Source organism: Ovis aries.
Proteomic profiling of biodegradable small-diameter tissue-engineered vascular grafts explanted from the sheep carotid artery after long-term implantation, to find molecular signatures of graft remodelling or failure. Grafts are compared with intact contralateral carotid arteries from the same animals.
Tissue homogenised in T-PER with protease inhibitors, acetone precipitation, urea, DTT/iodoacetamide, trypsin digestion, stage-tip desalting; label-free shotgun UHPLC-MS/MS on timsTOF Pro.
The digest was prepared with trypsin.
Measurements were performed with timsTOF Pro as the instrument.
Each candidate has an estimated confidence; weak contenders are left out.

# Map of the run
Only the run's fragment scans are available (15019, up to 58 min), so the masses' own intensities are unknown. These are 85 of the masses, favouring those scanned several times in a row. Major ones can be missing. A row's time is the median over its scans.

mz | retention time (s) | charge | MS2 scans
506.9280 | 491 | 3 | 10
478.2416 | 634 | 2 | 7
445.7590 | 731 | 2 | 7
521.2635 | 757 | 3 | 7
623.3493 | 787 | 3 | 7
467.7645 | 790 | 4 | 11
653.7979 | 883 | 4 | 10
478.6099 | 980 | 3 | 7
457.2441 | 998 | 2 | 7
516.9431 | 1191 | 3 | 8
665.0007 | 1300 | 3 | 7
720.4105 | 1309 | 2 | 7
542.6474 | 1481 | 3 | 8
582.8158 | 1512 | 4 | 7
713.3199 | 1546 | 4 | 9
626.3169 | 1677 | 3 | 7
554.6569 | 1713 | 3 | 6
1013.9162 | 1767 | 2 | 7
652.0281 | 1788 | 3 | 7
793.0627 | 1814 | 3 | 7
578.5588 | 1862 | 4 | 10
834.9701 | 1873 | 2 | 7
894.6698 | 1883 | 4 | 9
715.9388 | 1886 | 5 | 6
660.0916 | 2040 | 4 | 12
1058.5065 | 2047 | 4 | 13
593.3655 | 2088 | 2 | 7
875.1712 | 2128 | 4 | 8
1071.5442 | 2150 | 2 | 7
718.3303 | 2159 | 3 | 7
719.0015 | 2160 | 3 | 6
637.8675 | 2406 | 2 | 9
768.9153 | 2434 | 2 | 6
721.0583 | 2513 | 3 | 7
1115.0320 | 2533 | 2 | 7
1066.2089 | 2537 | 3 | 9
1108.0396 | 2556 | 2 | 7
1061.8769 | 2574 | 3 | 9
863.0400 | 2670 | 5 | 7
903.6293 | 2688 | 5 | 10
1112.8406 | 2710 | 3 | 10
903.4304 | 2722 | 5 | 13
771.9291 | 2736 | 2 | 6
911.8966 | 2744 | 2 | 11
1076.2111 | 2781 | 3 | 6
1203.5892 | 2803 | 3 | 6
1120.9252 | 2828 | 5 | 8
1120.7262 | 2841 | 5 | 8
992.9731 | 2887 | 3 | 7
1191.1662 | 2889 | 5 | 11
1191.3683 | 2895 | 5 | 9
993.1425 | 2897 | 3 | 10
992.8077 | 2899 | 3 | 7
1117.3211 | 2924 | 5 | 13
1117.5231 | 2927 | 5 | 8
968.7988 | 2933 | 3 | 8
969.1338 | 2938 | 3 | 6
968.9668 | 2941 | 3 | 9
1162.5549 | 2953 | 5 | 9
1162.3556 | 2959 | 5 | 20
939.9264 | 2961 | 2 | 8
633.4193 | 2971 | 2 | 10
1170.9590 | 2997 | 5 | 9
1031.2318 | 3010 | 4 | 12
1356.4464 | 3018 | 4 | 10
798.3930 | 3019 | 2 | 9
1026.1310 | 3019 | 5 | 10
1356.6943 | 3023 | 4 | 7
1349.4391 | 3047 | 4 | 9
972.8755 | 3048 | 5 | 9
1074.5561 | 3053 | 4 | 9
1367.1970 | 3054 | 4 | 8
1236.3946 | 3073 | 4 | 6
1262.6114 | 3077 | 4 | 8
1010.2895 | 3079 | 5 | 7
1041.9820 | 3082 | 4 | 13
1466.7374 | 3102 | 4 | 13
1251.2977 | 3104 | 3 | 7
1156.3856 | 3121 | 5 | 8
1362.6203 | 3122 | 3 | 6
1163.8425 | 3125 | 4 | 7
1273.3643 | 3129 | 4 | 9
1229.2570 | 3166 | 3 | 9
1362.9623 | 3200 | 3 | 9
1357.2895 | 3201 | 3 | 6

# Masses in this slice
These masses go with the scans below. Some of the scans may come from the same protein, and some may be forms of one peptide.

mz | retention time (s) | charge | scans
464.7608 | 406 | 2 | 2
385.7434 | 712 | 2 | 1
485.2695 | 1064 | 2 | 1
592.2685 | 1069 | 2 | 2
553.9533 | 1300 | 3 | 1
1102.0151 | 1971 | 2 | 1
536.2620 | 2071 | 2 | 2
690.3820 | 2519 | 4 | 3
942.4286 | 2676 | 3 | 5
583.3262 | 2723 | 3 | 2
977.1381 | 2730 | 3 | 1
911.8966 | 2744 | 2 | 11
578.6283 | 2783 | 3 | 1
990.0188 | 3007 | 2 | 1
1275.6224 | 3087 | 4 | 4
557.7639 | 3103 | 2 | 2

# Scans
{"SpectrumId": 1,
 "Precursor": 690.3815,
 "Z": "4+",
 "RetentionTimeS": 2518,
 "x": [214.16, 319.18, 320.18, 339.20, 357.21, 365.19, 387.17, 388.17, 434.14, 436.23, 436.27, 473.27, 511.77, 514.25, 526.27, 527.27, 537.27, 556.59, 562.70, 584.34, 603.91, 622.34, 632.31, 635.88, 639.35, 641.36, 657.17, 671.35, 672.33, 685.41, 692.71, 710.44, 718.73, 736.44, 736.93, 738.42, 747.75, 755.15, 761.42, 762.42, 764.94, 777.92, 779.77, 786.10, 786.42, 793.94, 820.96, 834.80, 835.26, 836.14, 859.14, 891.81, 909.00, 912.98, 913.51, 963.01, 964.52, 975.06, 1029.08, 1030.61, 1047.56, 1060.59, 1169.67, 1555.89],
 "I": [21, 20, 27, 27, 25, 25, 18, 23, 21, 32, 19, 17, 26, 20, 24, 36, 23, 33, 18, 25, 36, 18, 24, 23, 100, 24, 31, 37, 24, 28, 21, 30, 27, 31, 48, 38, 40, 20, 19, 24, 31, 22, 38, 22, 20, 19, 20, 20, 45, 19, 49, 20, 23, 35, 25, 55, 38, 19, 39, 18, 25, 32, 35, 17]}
Fragment assignments: 526.27 y6, 639.35 y7, 320.18 y7 2+, 738.42 y8, 736.44 y15 2+, 793.94 y16 2+, 834.80 y24 3+, 912.98 b17 2+, 1060.59 b20 2+, 1169.67 y23-NH3 2+, 736.93 y15 2+ iso1
Candidates:
1) ANAFVAELKDLDPARVNVPVIGGHAGK	high
Protein: Malate dehydrogenase (JEQ12_012624, A0A6P3EED1)

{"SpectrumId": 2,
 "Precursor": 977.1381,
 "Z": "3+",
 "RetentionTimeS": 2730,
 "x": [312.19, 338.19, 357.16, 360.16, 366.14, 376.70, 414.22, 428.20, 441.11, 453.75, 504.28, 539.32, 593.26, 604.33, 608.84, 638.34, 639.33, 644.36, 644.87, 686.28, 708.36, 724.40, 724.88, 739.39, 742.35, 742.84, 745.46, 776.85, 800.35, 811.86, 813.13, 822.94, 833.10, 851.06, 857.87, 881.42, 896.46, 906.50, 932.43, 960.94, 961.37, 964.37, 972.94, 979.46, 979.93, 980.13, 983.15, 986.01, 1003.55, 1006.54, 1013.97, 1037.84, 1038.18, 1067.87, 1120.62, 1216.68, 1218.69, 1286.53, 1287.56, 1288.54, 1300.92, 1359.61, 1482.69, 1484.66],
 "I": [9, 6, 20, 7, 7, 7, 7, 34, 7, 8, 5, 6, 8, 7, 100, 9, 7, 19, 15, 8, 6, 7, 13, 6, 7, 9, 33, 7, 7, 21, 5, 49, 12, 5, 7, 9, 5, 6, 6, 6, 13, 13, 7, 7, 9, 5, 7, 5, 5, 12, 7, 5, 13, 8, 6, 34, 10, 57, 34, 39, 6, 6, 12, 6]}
Fragment assignments: 745.46 y7, 1006.54 y9, 1216.68 y11, 608.84 y11 2+, 644.36 y12 2+, 961.37 b8, 1286.53 b11, 312.19 internal PIT, 357.16 internal PVC(cam)
Candidates:
1) C(pyrocam)TEEGKWSPDIPVC(cam)APITC(cam)PPPPIPK	very low
Protein: Beta-2-glycoprotein 1 (JEQ12_002363, A0A836CYT8), if the peptide is right

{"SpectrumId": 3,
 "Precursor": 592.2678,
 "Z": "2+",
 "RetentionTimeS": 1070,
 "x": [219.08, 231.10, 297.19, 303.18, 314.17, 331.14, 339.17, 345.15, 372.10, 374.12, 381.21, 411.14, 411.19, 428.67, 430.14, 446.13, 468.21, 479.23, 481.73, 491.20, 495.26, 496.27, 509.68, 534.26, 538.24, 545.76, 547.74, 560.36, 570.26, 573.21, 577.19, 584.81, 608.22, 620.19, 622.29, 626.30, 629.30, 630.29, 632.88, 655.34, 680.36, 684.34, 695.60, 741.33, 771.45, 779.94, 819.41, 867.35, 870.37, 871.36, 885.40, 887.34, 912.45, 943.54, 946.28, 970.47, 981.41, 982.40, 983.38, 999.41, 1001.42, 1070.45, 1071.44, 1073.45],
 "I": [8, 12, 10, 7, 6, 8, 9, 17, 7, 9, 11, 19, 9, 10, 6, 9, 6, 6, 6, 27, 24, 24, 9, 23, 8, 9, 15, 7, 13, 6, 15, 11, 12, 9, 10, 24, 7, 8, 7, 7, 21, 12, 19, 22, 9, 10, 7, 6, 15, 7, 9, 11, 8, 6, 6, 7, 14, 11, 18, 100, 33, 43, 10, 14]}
Fragment assignments: 741.33 y6, 870.37 y7, 999.41 y8, 314.17 b3, 538.24 y4-H2O, 981.41 y8-H2O, 982.40 y8-NH3, 491.20 y8-H2O 2+, 547.74 y9-H2O 2+
Candidates:
1) ALEEANDMYK	high
Protein: Uncharacterized protein (JEQ12_018806, A0A836A1D1)

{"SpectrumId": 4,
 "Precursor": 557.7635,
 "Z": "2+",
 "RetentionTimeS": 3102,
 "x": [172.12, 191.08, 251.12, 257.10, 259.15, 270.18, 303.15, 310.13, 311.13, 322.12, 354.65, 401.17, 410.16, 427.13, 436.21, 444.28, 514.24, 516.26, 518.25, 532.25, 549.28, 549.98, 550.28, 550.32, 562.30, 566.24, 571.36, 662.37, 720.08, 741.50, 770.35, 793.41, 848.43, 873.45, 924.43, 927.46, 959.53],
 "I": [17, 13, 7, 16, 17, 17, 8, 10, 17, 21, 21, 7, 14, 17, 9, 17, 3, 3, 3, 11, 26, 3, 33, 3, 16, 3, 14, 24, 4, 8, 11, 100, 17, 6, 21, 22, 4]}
Fragment assignments: 549.28 y4, 662.37 y5, 793.41 y6, 924.43 y7, 191.08 b1, 322.12 b2, 566.24 b4, 532.25 y4-NH3, 518.25 internal MILC(cam)
Candidates:
1) (carb)-FMMILC(cam)TR	high
Protein: Annexin A6 (ANXA6, A0AC11BTE7)

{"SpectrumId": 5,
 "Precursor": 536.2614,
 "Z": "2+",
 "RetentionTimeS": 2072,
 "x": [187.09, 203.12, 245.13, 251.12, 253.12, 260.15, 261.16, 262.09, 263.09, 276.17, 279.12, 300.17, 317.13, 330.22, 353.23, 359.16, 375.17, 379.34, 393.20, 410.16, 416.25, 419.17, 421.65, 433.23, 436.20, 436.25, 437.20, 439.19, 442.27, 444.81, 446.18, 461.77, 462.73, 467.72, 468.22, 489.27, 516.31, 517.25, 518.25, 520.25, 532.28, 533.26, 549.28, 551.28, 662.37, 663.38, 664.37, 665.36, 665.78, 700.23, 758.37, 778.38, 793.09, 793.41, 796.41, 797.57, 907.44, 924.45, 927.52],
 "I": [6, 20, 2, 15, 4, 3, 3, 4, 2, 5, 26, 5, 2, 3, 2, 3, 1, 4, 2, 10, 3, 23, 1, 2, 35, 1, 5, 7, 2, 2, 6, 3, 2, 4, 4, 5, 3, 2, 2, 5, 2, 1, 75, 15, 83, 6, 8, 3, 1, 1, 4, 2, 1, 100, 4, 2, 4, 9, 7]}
Compared with scan 4, this peptide measures about 43.00 Da lighter. The peaks in common include scan 4's y4, y5, y6 and y7. Shifted by that mass: that scan's b2 to 279.12.
Fragment assignments: 276.17 y2, 436.20 y3, 549.28 y4, 662.37 y5, 793.41 y6, 924.45 y7, 462.73 y7 2+, 279.12 b2, 410.16 b3, 419.17 y3-NH3, 907.44 y7-NH3, 251.12 a2, 245.13 internal MI, 263.09 internal MM, 518.25 internal MILC(cam)
Candidates:
1) FMMILC(cam)TR	very high
Protein: Annexin A6 (ANXA6, A0AC11BTE7)

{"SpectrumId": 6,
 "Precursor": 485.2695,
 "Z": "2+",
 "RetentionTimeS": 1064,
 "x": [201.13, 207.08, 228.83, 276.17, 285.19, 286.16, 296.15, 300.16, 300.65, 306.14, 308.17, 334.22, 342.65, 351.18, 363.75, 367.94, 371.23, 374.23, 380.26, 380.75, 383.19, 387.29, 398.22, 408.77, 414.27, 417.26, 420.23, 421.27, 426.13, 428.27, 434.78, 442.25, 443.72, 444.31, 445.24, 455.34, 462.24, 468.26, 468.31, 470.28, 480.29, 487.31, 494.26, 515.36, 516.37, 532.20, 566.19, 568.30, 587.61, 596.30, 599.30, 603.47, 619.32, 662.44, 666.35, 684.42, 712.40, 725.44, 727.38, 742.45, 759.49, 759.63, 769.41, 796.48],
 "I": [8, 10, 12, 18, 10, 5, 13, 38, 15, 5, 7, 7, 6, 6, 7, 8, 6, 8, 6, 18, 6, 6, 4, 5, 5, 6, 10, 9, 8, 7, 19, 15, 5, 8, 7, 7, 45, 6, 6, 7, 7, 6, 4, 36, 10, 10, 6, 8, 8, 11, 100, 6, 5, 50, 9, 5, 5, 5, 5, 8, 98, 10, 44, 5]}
Fragment assignments: 276.17 y2, 462.24 y3, 599.30 y4, 300.16 y4 2+, 712.40 y5, 769.41 y6, 201.13 b2, 371.23 b4, 398.22 b7 2+, 308.17 internal GLH
Candidates:
1) SIGLHWTR	very high
Protein: Zinc-alpha-2-glycoprotein (JEQ12_012694, A0A835ZKB3)

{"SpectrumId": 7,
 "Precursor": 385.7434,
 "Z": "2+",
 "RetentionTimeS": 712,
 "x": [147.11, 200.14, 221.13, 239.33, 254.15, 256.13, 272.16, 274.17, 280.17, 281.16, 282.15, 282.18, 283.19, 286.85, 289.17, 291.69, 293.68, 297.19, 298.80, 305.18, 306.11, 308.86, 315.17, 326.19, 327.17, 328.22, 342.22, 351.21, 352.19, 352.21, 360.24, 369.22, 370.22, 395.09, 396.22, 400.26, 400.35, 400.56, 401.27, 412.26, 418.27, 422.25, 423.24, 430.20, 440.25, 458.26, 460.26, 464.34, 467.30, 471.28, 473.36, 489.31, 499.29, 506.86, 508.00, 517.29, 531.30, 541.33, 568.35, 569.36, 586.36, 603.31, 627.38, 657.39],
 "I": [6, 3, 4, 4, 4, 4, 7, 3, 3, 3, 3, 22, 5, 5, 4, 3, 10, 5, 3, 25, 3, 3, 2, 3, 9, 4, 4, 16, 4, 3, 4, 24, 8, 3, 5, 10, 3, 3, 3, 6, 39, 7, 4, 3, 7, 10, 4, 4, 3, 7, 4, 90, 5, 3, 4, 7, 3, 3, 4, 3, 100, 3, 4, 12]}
Fragment assignments: 147.11 y1, 305.18 y3, 418.27 y4, 489.31 y5, 586.36 y6, 293.68 y6 2+, 657.39 y7, 282.18 b3, 400.26 y4-H2O, 568.35 y6-H2O, 254.15 internal ALS-H2O, 272.16 internal ALS, 440.25 internal PALSA
Candidates:
1) LAPALSAK	very high
Protein: Transaldolase (JEQ12_011412, A0A6P7DAS7)

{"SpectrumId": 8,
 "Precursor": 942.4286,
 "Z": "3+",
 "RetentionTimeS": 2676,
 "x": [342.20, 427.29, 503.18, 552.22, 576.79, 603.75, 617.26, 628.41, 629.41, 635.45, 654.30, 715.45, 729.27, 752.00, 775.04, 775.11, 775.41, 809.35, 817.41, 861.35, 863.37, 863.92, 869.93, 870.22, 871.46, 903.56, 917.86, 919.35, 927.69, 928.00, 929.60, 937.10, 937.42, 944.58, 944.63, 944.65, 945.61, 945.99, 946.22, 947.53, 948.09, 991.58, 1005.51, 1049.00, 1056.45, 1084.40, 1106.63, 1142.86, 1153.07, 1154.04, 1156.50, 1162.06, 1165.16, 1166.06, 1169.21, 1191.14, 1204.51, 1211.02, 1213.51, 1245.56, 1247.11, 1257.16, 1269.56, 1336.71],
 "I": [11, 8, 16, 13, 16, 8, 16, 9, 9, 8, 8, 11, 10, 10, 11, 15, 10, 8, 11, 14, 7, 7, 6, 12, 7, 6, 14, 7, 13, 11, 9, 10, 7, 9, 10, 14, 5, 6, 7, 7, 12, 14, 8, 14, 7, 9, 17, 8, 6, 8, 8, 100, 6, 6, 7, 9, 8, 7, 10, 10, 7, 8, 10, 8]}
Fragment assignments: no ion series assigned
Candidates: unknown

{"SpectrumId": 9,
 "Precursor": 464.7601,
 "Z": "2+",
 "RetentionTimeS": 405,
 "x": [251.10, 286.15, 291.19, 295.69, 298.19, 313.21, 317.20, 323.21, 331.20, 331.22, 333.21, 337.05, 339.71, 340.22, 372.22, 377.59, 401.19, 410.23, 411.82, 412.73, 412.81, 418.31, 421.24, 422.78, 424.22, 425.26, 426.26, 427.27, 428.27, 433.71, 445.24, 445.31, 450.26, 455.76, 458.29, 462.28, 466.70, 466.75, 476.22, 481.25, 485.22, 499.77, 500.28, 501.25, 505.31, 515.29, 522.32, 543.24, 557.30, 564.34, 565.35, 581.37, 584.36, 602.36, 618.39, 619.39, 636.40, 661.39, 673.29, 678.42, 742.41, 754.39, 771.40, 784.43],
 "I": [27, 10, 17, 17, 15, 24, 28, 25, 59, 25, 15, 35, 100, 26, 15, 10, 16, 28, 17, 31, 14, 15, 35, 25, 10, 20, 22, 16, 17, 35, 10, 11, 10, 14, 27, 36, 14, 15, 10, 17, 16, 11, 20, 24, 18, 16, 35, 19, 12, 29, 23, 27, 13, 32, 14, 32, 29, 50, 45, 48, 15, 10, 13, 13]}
Fragment assignments: 331.22 y2, 581.37 y4, 291.19 y4 2+, 678.42 y5, 339.71 y5 2+, 421.24 y6 2+, 251.10 b2, 485.22 b4, 754.39 b6, 427.27 y3-NH3, 564.34 y4-NH3, 661.39 y5-NH3, 331.20 y5-NH3 2+, 412.73 y6-NH3 2+, 455.76 precursor-H2O 2+
Candidates:
1) SYPHLRR	very high
Protein: Annexin A6 (ANXA6, A0AC11BTE7)

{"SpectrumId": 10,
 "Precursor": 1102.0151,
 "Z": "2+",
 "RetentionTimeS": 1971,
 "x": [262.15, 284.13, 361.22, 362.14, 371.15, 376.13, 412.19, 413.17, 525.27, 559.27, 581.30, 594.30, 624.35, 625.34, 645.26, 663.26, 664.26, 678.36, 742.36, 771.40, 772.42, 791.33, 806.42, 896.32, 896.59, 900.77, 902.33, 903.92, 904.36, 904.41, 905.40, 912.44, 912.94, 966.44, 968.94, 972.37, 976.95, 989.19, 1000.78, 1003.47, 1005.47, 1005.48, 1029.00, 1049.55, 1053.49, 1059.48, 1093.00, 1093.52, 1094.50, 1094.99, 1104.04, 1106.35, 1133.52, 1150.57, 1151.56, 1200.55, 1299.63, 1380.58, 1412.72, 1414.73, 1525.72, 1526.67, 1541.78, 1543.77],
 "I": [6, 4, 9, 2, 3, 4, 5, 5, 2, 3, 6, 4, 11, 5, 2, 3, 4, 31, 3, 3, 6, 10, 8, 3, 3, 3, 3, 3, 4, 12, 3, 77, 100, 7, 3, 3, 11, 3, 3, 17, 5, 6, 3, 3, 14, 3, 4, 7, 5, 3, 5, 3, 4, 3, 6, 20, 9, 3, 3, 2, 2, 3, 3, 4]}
Fragment assignments: 262.15 y2, 361.22 y3, 581.30 y5, 678.36 y6, 806.42 y7, 966.44 y8, 1053.49 y9, 1200.55 y10, 1299.63 y11, 1412.72 y12, 912.44 y16 2+, 976.95 y17 2+, 663.26 b6, 791.33 b7, 904.41 b8, 1003.47 b9, 903.92 y16-NH3 2+, 645.26 b6-H2O, 1133.52 b10-NH3, 1380.58 b12-NH3, 1093.00 precursor-H2O 2+, 1093.52 precursor-NH3 2+, 284.13 internal EPG, 376.13 internal SC(cam)Q, 412.19 internal PGEQ, 413.17 internal EPGE, 525.27 internal PGEQI, 912.94 y16 2+ iso1
Candidates:
1) SYEPGEQIVFSC(cam)QPGYVSR	very high
Protein: a variant or close relative of Beta-2-glycoprotein 1 (JEQ12_002363, A0A836CYT8)

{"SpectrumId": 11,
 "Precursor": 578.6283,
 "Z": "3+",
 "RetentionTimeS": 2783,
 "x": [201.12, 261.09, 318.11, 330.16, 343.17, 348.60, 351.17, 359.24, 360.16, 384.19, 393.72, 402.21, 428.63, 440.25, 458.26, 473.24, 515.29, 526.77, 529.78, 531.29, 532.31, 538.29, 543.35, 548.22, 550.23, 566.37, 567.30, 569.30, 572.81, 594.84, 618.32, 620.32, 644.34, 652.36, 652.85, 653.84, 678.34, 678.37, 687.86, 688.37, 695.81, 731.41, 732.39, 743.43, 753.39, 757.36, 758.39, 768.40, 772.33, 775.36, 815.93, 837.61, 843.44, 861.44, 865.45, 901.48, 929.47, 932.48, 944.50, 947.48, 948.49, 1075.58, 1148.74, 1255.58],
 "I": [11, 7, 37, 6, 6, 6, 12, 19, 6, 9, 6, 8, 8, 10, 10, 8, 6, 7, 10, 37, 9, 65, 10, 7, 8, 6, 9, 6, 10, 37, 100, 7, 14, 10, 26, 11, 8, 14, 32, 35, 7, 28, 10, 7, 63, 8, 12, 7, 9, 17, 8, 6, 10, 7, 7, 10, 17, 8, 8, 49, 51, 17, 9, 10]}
Fragment assignments: 359.24 y3, 531.29 y5, 618.32 y6, 731.41 y7, 947.48 y9, 1075.58 y10, 538.29 y10 2+, 594.84 y11 2+, 687.86 y13 2+, 753.39 y14 2+, 360.16 b3, 929.47 y9-H2O, 529.78 y10-NH3 2+, 201.12 a2, 318.11 internal MAD, 330.16 internal SEL, 458.26 internal LKSE, 688.37 y13 2+ iso1, 948.49 y9 iso1
Candidates:
1) DLMADLKSELSGDLAR	very high
Protein: Annexin A6 (ANXA6, A0AC11BTE7)

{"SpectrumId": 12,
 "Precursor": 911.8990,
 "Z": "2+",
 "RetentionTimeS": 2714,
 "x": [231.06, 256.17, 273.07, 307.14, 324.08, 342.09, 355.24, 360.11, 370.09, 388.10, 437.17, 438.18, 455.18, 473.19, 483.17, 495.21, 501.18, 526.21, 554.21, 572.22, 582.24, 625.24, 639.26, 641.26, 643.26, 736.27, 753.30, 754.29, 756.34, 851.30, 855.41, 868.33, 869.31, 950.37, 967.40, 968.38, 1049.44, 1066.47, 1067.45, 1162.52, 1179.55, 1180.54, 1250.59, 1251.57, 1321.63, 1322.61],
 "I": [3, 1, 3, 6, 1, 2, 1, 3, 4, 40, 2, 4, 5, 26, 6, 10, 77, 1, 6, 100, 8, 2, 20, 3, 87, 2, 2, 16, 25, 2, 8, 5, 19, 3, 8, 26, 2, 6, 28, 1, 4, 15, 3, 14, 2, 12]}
Fragment assignments: 1251.57 y11, 1322.61 y12, 501.18 b4, 572.22 b5, 483.17 b4-H2O, 554.21 b5-H2O, 473.19 a4, 256.17 internal ALA
Candidates:
1) (ac)-EEAEADC(cam)ALAFAEAQR	low
Protein: LIM domain 7 (LMO7, A0AC11BH53), if the peptide is right

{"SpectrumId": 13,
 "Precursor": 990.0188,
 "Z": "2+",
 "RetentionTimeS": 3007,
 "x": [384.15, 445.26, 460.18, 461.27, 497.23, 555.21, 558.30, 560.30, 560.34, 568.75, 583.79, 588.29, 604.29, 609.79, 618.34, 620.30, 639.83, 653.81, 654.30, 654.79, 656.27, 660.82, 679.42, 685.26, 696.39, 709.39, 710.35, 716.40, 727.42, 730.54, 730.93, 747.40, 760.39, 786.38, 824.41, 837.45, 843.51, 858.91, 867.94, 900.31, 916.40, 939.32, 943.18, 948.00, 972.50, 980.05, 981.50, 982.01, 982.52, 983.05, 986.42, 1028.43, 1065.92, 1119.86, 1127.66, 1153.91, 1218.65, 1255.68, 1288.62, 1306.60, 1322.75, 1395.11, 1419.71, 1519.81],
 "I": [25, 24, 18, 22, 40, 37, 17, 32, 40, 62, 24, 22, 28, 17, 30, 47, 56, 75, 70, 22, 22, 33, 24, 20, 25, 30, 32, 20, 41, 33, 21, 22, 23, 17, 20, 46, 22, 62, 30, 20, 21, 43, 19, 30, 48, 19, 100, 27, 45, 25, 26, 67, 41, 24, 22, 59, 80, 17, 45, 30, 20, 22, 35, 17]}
Fragment assignments: 461.27 y4, 560.34 y5, 843.51 y8, 568.75 b10 2+, 1306.60 b12, 653.81 b12 2+, 1419.71 b13, 710.35 b13 2+, 727.42 y7-NH3, 609.79 b11-NH3 2+, 1288.62 b12-H2O, 858.91 b16-NH3 2+, 981.50 precursor-NH3 2+
Candidates:
1) EMSGDVRDVFVAIVQSVK	low
Protein: Annexin A6 (ANXA6, A0AC11BTE7), if the peptide is right

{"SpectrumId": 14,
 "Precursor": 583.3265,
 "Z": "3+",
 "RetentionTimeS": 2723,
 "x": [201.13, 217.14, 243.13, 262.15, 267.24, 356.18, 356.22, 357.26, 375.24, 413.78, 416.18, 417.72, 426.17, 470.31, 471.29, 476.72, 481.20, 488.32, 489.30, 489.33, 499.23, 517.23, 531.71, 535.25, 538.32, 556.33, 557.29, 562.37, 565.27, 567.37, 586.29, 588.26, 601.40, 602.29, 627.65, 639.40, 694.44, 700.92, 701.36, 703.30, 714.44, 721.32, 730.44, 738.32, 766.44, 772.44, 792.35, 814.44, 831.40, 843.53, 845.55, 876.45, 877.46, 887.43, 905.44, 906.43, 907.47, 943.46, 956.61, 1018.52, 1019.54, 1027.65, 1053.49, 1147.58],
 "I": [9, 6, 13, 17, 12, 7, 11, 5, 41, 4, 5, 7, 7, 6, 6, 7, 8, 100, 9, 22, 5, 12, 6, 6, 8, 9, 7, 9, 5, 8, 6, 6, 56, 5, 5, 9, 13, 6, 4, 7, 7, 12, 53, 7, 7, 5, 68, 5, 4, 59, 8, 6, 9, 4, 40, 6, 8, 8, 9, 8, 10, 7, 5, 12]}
Fragment assignments: 262.15 y2, 375.24 y3, 488.32 y4, 601.40 y5, 730.44 y6, 843.53 y7, 956.61 y8, 1027.65 y9, 772.44 y14 2+, 721.32 b7, 792.35 b8, 905.44 b9, 1018.52 b10, 1147.58 b11, 470.31 y4-H2O, 471.29 y4-NH3, 703.30 b7-H2O, 887.43 b9-H2O, 565.27 b11-H2O 2+, 243.13 internal LE, 356.22 internal ILE
Candidates:
1) GFGSDKEAILELIISR	very high
Protein: Annexin A6 (ANXA6, A0AC11BTE7)

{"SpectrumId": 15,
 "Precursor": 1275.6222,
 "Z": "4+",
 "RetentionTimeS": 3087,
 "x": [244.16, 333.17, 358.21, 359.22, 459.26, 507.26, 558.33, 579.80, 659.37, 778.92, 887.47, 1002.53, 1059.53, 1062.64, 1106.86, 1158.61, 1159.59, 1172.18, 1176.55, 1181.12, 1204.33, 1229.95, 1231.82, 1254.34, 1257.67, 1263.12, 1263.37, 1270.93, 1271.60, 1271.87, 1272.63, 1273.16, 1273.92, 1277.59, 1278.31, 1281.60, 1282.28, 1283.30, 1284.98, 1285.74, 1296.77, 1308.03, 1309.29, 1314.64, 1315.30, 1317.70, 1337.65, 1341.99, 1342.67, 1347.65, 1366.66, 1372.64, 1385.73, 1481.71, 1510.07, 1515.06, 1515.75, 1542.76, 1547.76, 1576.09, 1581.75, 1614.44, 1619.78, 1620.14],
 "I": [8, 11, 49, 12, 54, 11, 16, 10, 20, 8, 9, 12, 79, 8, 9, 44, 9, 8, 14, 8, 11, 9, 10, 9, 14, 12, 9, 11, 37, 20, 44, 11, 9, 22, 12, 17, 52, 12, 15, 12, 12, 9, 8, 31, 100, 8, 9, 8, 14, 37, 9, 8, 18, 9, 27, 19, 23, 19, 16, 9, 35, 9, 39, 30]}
Fragment assignments: no ion series assigned
Candidates: none found

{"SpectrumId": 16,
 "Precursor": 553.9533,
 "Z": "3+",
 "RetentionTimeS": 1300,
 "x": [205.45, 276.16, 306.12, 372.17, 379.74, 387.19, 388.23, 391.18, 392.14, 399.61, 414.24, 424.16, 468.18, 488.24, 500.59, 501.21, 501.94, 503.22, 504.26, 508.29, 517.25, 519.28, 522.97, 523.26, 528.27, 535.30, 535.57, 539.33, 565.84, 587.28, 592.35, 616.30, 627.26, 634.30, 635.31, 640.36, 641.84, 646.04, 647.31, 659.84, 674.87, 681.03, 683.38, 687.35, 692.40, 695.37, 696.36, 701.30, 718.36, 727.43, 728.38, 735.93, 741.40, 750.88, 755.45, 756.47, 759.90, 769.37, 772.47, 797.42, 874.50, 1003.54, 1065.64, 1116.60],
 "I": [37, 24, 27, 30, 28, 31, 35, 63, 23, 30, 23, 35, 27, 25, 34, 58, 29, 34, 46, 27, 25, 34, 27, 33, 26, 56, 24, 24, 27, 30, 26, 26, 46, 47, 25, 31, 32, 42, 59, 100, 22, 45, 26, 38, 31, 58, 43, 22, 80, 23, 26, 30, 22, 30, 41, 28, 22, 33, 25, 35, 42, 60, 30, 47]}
Fragment assignments: 276.16 y2, 391.18 y3, 504.26 y4, 874.50 y7, 1003.54 y8, 1116.60 y9, 659.84 y11 2+, 695.37 y12 2+, 728.38 y6-H2O, 750.88 y13-NH3 2+
Candidates:
1) AAQASDLEKIELDEK	very high
Protein: Transaldolase (JEQ12_011412, A0A6P7DAS7)

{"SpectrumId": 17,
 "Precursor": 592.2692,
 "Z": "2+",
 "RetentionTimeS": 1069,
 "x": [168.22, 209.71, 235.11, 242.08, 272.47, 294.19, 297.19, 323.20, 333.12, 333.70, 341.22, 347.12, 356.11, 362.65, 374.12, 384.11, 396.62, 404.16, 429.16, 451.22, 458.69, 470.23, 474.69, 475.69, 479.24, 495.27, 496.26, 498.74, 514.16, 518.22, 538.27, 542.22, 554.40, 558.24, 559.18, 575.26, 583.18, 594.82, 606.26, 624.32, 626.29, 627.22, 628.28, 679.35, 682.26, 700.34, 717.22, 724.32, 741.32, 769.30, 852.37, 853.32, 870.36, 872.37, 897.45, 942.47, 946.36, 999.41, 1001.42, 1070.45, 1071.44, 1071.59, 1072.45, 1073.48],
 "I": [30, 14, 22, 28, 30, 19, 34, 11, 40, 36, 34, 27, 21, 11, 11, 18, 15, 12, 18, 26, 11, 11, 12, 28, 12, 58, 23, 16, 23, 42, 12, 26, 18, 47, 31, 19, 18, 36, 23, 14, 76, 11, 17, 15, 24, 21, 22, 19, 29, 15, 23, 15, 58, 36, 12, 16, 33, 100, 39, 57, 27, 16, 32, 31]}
Same precursor as scan 3 and at about the same time. Shared peaks include that scan's y6, y7 and y8.
Fragment assignments: 741.32 y6, 870.36 y7, 999.41 y8, 628.28 b6, 362.65 y6-NH3 2+, 852.37 y7-H2O
Candidates:
1) ALEEANDMYK	high
Protein: Uncharacterized protein (JEQ12_018806, A0A836A1D1)

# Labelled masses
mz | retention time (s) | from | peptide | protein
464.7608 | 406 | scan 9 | SYPHLRR | ANXA6
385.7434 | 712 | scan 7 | LAPALSAK | Transaldolase (A0A6P7DAS7)
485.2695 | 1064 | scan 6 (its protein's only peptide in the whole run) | SIGLHWTR | Zinc-alpha-2-glycoprotein (A0A835ZKB3) (rests on one peptide)
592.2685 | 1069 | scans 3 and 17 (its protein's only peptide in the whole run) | ALEEANDMYK | Uncharacterized protein (A0A836A1D1) (rests on one peptide)
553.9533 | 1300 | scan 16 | AAQASDLEKIELDEK | Transaldolase (A0A6P7DAS7)
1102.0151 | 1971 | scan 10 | SYEPGEQIVFSC(cam)QPGYVSR | a variant or close relative of Beta-2-glycoprotein 1 (A0A836CYT8)
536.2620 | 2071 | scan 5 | FMMILC(cam)TR | ANXA6
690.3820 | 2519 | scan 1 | ANAFVAELKDLDPARVNVPVIGGHAGK | Malate dehydrogenase (A0A6P3EED1)
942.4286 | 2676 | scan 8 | unknown | -
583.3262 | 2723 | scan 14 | GFGSDKEAILELIISR | ANXA6
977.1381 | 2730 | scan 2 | C(pyrocam)TEEGKWSPDIPVC(cam)APITC(cam)PPPPIPK (only a guess) | Beta-2-glycoprotein 1 (A0A836CYT8), if the peptide is right
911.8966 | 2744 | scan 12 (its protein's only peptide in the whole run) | (ac)-EEAEADC(cam)ALAFAEAQR (uncertain) | LMO7, if the peptide is right (rests on one peptide)
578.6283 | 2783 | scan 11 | DLMADLKSELSGDLAR | ANXA6
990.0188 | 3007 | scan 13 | EMSGDVRDVFVAIVQSVK (uncertain) | ANXA6, if the peptide is right
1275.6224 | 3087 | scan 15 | unknown | -
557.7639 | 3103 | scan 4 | (carb)-FMMILC(cam)TR | ANXA6

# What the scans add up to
- Scans 4, 5, 9, 11 and 14: 4 peptides of Annexin A6 (ANXA6, A0AC11BTE7). These scans cover residues 115-130, 492-507 and 627-641 of its 753 residues. Scan 13 may belong here too.
- Scans 7 and 16: 2 peptides of Transaldolase (JEQ12_011412, A0A6P7DAS7). These scans cover residues 270-292 of its 337 residues.